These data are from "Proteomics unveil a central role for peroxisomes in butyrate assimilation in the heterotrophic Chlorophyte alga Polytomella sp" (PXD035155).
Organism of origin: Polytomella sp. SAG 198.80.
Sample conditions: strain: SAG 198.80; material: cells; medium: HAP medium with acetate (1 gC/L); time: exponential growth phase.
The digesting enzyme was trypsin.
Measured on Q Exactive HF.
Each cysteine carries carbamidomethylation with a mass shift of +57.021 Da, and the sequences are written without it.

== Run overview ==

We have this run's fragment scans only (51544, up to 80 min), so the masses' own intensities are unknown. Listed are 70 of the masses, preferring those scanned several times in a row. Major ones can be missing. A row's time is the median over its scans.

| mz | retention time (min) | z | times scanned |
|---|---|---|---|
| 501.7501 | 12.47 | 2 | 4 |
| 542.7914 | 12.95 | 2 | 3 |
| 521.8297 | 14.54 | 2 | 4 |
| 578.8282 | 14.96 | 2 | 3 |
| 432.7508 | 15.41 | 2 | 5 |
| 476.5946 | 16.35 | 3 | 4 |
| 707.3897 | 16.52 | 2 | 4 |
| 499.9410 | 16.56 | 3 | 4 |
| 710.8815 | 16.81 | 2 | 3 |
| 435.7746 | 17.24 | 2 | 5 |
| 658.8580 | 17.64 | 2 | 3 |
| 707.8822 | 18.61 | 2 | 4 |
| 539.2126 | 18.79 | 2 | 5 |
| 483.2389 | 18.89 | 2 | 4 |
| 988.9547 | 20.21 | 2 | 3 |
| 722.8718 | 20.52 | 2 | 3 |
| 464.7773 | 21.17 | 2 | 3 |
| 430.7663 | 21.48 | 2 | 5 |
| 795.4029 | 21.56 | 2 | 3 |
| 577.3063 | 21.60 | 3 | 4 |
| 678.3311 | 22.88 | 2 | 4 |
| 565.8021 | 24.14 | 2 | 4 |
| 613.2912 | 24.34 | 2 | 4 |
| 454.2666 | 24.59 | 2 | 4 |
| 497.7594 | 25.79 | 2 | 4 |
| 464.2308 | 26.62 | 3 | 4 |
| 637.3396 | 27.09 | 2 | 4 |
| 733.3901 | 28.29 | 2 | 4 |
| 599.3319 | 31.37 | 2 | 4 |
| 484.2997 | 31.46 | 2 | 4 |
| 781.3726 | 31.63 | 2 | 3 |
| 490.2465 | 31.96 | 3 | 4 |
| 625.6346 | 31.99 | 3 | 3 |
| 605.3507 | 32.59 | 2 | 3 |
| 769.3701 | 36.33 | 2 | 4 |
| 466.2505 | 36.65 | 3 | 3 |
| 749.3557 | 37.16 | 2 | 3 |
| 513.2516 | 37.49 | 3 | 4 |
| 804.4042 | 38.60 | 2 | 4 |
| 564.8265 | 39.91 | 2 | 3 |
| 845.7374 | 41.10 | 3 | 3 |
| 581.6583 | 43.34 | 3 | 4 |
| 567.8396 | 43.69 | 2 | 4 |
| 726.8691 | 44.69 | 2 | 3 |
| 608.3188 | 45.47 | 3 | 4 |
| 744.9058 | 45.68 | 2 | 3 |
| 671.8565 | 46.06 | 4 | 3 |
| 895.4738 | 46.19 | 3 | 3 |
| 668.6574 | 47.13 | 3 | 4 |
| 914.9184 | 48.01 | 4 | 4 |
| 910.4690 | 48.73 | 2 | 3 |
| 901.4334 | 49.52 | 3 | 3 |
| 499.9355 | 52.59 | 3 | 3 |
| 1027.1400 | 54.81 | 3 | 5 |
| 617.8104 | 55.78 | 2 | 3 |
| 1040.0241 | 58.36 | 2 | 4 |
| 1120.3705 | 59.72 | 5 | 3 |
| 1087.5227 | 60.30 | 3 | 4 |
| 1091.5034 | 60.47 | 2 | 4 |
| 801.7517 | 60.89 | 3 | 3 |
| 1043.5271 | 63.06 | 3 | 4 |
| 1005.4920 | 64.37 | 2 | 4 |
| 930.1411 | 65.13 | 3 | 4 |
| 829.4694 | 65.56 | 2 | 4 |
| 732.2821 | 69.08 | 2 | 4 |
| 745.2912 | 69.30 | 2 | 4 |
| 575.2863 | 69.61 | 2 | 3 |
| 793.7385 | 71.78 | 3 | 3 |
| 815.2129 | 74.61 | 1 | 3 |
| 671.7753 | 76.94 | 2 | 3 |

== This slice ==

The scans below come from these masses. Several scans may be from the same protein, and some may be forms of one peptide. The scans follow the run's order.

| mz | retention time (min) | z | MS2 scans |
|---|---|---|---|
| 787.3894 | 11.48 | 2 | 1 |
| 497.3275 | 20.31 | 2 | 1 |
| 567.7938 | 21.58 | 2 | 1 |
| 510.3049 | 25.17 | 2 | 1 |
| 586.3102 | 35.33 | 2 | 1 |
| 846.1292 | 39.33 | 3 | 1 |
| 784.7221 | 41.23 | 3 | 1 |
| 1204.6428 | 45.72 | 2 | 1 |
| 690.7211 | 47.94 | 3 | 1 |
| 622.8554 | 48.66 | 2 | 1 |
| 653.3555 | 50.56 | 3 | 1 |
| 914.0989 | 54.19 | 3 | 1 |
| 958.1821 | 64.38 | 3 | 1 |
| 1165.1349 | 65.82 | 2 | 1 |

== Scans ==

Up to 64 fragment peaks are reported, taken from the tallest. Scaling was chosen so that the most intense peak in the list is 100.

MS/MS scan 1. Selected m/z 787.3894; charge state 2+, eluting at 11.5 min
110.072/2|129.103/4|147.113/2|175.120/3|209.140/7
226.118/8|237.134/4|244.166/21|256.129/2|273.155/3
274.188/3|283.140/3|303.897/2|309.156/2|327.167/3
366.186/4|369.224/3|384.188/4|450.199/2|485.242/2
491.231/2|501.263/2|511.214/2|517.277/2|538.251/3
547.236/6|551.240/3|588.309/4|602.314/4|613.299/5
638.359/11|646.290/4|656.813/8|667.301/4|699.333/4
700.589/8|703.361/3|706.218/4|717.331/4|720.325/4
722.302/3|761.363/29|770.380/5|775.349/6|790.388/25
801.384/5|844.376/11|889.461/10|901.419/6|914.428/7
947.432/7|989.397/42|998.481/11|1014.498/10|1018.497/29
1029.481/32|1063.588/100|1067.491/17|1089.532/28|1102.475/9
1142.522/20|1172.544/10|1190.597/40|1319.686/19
Assigned peaks:
147.113 y1 +K
244.166 y2 +P
501.263 y5 +AAD
602.314 y6 +T
703.361 y7 +T
790.388 y8 +S
889.461 y9 +V
1018.497 y10 +E
1089.532 y11 +A
1190.597 y12 +T
256.129 b3 +TGP
384.188 b4 +Q
485.242 b5 +T
129.103 y1-H2O
667.301 b7-H2O
283.140 GPQ internal
309.156 PQT-H2O internal
327.167 PQT internal
Best candidate: TGPQTAEVSTTAADPK 99%

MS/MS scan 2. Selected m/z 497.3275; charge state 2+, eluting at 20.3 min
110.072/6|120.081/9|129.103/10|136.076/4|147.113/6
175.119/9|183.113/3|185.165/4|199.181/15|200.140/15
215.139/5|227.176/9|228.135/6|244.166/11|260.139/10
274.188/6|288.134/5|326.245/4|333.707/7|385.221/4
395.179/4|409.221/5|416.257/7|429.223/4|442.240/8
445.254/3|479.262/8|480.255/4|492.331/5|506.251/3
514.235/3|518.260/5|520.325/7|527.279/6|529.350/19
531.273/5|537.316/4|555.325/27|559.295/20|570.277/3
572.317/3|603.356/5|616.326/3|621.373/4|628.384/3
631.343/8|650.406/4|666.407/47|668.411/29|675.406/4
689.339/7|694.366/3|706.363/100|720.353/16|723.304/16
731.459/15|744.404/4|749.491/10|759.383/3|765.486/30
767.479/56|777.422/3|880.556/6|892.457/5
Assigned peaks:
147.113 y1 +K
385.221 y3 +HT
442.240 y4 +G
555.325 y5 +L
668.411 y6 +I
767.479 y7 +V
880.556 y8 +I
227.176 b2 +LI
326.245 b3 +V
129.103 y1-H2O
537.316 y5-H2O
650.406 y6-H2O
199.181 a2
409.221 LGHT internal
110.072 imm(H)
Best candidate: LIVILGHTK 99%

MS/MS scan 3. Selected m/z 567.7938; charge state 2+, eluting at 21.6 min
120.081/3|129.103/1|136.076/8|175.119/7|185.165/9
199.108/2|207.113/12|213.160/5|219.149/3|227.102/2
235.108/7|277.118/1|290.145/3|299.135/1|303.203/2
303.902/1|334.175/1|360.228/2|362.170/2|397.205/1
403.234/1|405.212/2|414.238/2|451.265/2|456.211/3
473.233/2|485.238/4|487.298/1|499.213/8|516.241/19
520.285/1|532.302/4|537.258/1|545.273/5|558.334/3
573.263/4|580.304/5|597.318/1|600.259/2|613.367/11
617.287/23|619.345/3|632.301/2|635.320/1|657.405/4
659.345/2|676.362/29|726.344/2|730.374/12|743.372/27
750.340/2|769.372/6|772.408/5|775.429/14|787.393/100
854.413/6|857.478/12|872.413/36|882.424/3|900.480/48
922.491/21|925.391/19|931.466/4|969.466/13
Assigned peaks:
175.119 y1 +R
290.145 y2 +D
516.241 y4 +PE
617.287 y5 +T
730.374 y6 +L
787.393 y7 +G
900.480 y8 +L
235.108 b2 +AY
405.212 b4 +LG
619.345 b6 +LT
499.213 y4-NH3
600.259 y5-NH3
207.113 a2
199.108 TP internal
227.102 PE internal
334.175 YLG internal
136.076 imm(Y)
Best candidate: AYLGLTPEDR 99%

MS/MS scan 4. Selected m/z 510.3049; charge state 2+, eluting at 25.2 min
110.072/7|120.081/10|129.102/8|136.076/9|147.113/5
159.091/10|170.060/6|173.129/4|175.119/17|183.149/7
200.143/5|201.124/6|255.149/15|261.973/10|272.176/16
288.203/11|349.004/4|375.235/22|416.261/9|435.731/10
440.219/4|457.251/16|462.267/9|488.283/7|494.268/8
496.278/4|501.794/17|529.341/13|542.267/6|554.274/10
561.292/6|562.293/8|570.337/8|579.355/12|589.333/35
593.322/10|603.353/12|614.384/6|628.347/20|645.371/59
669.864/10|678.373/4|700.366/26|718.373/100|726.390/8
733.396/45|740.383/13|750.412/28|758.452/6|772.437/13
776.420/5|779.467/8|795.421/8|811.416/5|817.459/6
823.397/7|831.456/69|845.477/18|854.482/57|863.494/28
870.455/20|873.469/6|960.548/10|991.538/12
Assigned peaks:
175.119 y1 +R
375.235 y3 +LS
603.353 y5 +LD
750.412 y6 +F
863.494 y7 +I
645.371 b5
758.452 b6 +L
845.477 b7 +S
733.396 y6-NH3
628.347 b5-NH3
501.794 precursor-NH3 2+
120.081 imm(F)
Best candidate: RIFLDLSR 99%

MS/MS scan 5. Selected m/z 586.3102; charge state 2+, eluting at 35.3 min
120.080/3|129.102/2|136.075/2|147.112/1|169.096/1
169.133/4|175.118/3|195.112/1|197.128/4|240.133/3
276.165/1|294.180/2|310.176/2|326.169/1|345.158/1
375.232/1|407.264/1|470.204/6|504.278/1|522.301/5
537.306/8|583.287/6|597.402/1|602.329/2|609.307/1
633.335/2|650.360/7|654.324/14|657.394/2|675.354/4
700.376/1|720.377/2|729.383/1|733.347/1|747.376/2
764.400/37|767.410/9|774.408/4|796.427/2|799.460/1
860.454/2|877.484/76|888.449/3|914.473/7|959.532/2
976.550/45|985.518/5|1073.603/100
Assigned peaks:
147.112 y1 +K
310.176 y2 +Y
470.204 y3 +C
583.287 y4 +L
654.324 y5 +A
767.410 y6 +I
914.473 y7 +F
985.518 y8 +A
129.102 y1-H2O
169.096 b2-H2O
240.133 b3-H2O
120.080 imm(F)
136.075 imm(Y)
Best candidate: VSAFIALCYK 99%

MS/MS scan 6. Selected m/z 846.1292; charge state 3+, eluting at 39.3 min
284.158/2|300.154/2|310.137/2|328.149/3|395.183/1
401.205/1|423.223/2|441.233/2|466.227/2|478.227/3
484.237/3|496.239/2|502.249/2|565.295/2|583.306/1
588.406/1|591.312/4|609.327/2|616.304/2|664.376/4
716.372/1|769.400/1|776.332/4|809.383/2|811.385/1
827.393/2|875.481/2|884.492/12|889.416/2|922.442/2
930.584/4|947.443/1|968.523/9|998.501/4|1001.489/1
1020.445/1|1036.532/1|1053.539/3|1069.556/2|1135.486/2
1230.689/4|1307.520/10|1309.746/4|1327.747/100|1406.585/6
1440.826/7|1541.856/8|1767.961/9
Assigned peaks:
588.406 y5
930.584 y8 +QTL
1230.689 y11 +NAD
1327.747 y12 +P
664.376 y12 2+
1440.826 y13 +I
1541.856 y14 +T
1767.961 y16 +PE
884.492 y16 2+
968.523 y18 2+ +PA
502.249 b5
769.400 b8 +VPA
1309.746 y12-H2O
875.481 y16-H2O 2+
284.158 b3-H2O
484.237 b5-H2O
583.306 b6-H2O
300.154 VAE internal
310.137 PET-H2O internal
328.149 PET internal
441.233 PETI internal
496.239 PAPET internal
Best candidate: TTVAEVPAPETIPNADQTLSLIKK 90%

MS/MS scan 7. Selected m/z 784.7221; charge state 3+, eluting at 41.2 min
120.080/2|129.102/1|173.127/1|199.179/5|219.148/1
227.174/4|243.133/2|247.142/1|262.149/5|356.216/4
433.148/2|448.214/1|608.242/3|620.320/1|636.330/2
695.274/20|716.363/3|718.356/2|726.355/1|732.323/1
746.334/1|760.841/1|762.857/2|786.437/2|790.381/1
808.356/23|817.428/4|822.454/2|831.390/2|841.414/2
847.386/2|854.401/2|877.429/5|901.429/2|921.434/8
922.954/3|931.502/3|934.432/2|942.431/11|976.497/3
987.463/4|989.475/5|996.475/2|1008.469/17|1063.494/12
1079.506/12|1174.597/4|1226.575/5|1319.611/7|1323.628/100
Assigned peaks:
262.149 y2 +SR
448.214 y4 +AD
608.242 y5 +C
695.274 y6 +S
808.356 y7 +L
921.434 y8 +I
1008.469 y9 +S
1079.506 y10 +A
1226.575 y11 +F
1323.628 y12 +P
942.431 y17 2+
1063.494 y19 2+ +EL
227.174 b2 +II
356.216 b3 +E
716.363 b6 +LCS
901.429 b8 +GQ
199.179 a2
243.133 IE internal
433.148 CSGQ internal
120.080 imm(F)
Best candidate: IIELCSGQKPFASILSCADSR 99%

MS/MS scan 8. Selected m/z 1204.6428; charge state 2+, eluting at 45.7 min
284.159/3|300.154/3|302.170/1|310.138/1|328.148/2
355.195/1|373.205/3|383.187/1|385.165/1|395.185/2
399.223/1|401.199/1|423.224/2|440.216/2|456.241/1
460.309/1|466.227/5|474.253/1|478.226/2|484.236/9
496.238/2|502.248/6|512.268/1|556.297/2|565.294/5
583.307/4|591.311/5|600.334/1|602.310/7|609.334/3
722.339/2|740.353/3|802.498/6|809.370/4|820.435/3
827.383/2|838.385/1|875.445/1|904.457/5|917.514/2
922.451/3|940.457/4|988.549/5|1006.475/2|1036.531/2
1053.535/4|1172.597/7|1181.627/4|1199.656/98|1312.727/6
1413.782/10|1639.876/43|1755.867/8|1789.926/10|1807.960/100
Against scan 6, this peptide measures about 128.09 Da lighter. The peaks in common include scan 6's b5. Shifted by that mass, divided by the ion's charge: scan 6's y5 to 460.309 (y4 here), y8 to 802.498 (y7 here), y12 to 1199.656 (y11 here), y12 2+ to 600.334 (y11 2+ here), y13 to 1312.727 (y12 here).
Assigned peaks:
460.309 y4
802.498 y7 +QTL
917.514 y8 +D
988.549 y9 +A
1199.656 y11 +PN
600.334 y11 2+
1312.727 y12 +I
1413.782 y13 +T
1639.876 y15 +PE
820.435 y15 2+
1807.960 y17 +PA
302.170 b3 +TTV
373.205 b4 +A
502.248 b5 +E
1181.627 y11-H2O
1789.926 y17-H2O
284.159 b3-H2O
355.195 b4-H2O
484.236 b5-H2O
583.307 b6-H2O
474.253 a5
300.154 VAE internal
310.138 PET-H2O internal
328.148 PET internal
399.223 VAEV internal
401.199 TVAE internal
496.238 PAPET internal
Best candidate: TTVAEVPAPETIPNADQTLSLIK 99%

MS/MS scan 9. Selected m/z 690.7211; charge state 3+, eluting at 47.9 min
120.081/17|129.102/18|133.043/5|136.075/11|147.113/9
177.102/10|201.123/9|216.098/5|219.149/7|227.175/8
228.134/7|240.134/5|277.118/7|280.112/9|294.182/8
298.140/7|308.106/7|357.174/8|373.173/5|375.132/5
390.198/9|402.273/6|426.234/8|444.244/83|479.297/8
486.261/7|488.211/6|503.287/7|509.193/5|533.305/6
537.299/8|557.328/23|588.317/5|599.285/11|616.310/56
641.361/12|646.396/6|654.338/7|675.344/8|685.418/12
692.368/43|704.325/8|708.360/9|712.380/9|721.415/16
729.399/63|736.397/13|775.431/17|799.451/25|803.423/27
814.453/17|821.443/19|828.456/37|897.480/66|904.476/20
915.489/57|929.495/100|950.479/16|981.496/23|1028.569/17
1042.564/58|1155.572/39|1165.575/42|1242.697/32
Assigned peaks:
147.113 y1 +K
444.244 y4 +PAE
557.328 y5 +L
685.418 y6 +K
814.453 y7 +E
929.495 y8 +D
1042.564 y9 +I
1242.697 y11 +SL
616.310 b5
729.399 b6 +I
828.456 b7 +V
915.489 b8 +S
1028.569 b9 +L
129.102 y1-H2O
426.234 y4-H2O
599.285 b5-NH3
712.380 b6-NH3
897.480 b8-H2O
588.317 a5
201.123 SL internal
227.175 LI internal
228.134 NL internal
298.140 PAE internal
357.174 ENL internal
373.173 DEK internal
375.132 MEN internal
Best candidate: KMENLIVSLIDEKLPAEK 99%

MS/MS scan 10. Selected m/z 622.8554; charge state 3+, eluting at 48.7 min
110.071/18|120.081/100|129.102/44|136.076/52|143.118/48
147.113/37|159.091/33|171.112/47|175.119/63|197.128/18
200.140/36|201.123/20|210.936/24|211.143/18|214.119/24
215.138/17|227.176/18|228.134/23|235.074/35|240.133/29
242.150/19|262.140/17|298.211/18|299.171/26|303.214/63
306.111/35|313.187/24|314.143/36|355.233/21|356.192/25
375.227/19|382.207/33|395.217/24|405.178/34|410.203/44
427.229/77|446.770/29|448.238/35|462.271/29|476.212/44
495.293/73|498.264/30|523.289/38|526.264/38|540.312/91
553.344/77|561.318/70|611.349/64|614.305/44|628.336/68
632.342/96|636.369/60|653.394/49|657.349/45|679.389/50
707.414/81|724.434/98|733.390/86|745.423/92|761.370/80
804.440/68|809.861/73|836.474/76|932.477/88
Assigned peaks: -
Best candidate: no confident match

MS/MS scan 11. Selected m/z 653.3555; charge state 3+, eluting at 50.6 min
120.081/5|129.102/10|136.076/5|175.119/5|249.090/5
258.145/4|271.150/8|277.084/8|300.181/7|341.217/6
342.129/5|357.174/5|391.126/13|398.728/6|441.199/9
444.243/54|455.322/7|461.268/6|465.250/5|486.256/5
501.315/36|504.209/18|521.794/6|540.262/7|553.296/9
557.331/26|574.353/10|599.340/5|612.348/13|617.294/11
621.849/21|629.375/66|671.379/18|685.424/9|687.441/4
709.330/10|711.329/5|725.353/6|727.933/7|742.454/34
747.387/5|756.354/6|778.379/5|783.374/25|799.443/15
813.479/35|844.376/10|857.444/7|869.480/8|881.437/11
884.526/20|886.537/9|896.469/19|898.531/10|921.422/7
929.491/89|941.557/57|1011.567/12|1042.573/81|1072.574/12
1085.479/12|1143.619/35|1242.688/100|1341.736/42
Relative to scan 9, the neutral mass is about 112.10 Da lighter. Shared peaks include scan 9's y4, y5, y6, y8, y9 and y11. Shifted by that mass: that scan's b5 to 504.209 (b4 here), b6 to 617.294 (b5 here).
Assigned peaks:
444.243 y4
557.331 y5 +L
685.424 y6 +K
929.491 y8 +DE
465.250 y8 2+
1042.573 y9 +I
521.794 y9 2+
1242.688 y11 +SL
621.849 y11 2+
671.379 y12 2+ +V
277.084 b2 +M[Oxidation]E
391.126 b3 +N
504.209 b4 +L
617.294 b5 +I
129.102 y1-H2O
258.145 y2-H2O
398.728 y7-H2O 2+
553.296 b5-CH4SO
249.090 a2
341.217 NLI internal
357.174 ENL internal
486.256 IDEK internal
Best candidate: M[Oxidation]ENLIVSLIDEKLPAEK 99%

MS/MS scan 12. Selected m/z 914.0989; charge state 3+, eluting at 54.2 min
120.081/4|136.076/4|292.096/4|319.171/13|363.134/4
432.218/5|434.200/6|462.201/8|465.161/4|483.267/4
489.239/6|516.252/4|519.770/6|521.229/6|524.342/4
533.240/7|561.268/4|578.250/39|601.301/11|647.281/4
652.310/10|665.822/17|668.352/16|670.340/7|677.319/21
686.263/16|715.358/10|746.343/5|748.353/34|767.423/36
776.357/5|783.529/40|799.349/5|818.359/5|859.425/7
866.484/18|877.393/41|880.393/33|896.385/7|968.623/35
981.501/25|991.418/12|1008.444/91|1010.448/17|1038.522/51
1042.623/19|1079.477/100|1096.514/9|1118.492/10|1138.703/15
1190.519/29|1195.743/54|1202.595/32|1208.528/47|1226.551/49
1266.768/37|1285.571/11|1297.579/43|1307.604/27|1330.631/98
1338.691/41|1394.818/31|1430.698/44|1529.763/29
Assigned peaks:
432.218 y4
489.239 y5 +G
652.310 y6 +Y
880.393 y8 +NN
1008.444 y9 +Q
1079.477 y10 +A
1226.551 y11 +F
1297.579 y12 +A
1330.631 b12
991.418 y9-NH3
1208.528 y11-H2O
1096.514 y20-NH3 2+
686.263 PQSEED internal
120.081 imm(F)
136.076 imm(Y)
Best candidate: SSFPIPQSEEDLLAFAQNNYGAEGR 90%

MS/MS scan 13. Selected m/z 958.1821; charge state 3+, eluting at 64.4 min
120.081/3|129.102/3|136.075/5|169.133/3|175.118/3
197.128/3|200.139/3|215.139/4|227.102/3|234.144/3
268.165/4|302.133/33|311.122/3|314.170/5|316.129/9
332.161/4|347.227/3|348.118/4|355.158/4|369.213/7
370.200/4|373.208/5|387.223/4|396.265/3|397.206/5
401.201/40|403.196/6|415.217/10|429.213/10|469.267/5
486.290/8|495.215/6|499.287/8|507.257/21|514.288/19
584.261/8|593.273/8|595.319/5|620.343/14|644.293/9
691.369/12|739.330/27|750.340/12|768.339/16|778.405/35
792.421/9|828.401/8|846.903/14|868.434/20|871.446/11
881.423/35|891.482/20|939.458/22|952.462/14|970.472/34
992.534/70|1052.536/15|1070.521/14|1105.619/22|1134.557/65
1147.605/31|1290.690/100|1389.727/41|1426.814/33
Assigned peaks:
234.144 y2 +SK
347.227 y3 +L
507.257 y4 +C
620.343 y5 +L
691.369 y6 +A
778.405 y7 +S
891.482 y8 +L
992.534 y9 +T
1105.619 y10 +I
1290.690 y13 +GGA
302.133 b3 +SDV
401.201 b4 +V
514.288 b5 +L
868.434 b9
129.102 y1-H2O
373.208 a4
486.290 a5
197.128 TI-H2O internal
215.139 TI internal
227.102 PE internal
314.170 DVV internal
355.158 PEGA internal
387.223 ATTI internal
397.206 LPEG internal
Best candidate: SDVVLPEGASAATTIAVGGAITLSALCLSK 90%

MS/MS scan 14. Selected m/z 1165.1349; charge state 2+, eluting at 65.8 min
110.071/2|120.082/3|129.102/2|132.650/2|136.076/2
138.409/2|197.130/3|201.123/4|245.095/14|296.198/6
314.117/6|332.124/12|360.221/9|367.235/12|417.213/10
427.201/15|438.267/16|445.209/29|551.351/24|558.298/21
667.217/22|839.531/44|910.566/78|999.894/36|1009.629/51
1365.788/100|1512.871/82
Assigned peaks:
360.221 y4
839.531 y9
910.566 y10 +A
1009.629 y11 +V
1365.788 y15
1512.871 y16 +F
129.102 y1-H2O
201.123 y2-NH3
245.095 PM[Oxidation] internal
314.117 PM[Oxidation]S-H2O internal
332.124 PM[Oxidation]S internal
445.209 PM[Oxidation]SL internal
551.351 PVVAIA internal
120.082 imm(F)
Best candidate: VCPM[Oxidation]SLLFDAAVVAPVVAIAAAK 90%

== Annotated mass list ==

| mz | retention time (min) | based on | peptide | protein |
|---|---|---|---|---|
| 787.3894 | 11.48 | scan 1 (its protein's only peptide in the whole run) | TGPQTAEVSTTAADPK | Fluoride ion transporter CrcB (A0A7S0UTT0) (rests on one peptide) |
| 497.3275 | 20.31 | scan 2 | LIVILGHTK | Carbonic anhydrase (A0A7S0VDS3) |
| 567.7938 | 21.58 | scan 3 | AYLGLTPEDR | Nitroreductase domain-containing protein (A0A7S0VSV4) |
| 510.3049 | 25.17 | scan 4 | RIFLDLSR | Signal recognition particle subunit SRP68 (A0A7S0V0H2) |
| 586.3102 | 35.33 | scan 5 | VSAFIALCYK | Nitroreductase domain-containing protein (A0A7S0VSV4) |
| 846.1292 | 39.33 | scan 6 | TTVAEVPAPETIPNADQTLSLIKK | Nitroreductase domain-containing protein (A0A7S0VSV4) |
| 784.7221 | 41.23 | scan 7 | IIELCSGQKPFASILSCADSR | Carbonic anhydrase (A0A7S0VDS3) |
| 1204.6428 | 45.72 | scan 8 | TTVAEVPAPETIPNADQTLSLIK | Nitroreductase domain-containing protein (A0A7S0VSV4) |
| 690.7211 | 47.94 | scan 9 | KMENLIVSLIDEKLPAEK | Nitroreductase domain-containing protein (A0A7S0VSV4) |
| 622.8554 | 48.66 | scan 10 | unknown | - |
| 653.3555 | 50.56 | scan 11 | M[Oxidation]ENLIVSLIDEKLPAEK | Nitroreductase domain-containing protein (A0A7S0VSV4) |
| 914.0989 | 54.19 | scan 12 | SSFPIPQSEEDLLAFAQNNYGAEGR | Signal recognition particle subunit SRP68 (A0A7S0V0H2) |
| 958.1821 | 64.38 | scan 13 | SDVVLPEGASAATTIAVGGAITLSALCLSK | Nitroreductase domain-containing protein (A0A7S0VSV4) |
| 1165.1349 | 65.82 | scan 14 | VCPM[Oxidation]SLLFDAAVVAPVVAIAAAK | Nitroreductase domain-containing protein (A0A7S0VSV4) |

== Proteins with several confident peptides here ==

- Scans 2 and 7: 2 peptides of Carbonic anhydrase (PPAR00522_LOCUS15150, A0A7S0VDS3, Polytomella parva). These scans cover residues 65-85 and 128-136 of its 232 residues.
- Scans 3, 5, 6, 8, 9, 11, 13 and 14: 8 peptides of Nitroreductase domain-containing protein (PPAR00522_LOCUS21423, A0A7S0VSV4, Polytomella parva). These scans cover residues 2-54, 76-99, 149-166, 184-193 and 247-256 of its 287 residues.
- Scans 4 and 12: 2 peptides of Signal recognition particle subunit SRP68 (PPAR00522_LOCUS10380, A0A7S0V0H2, Polytomella parva). These scans cover residues 210-217 and 251-275 of its 283 residues.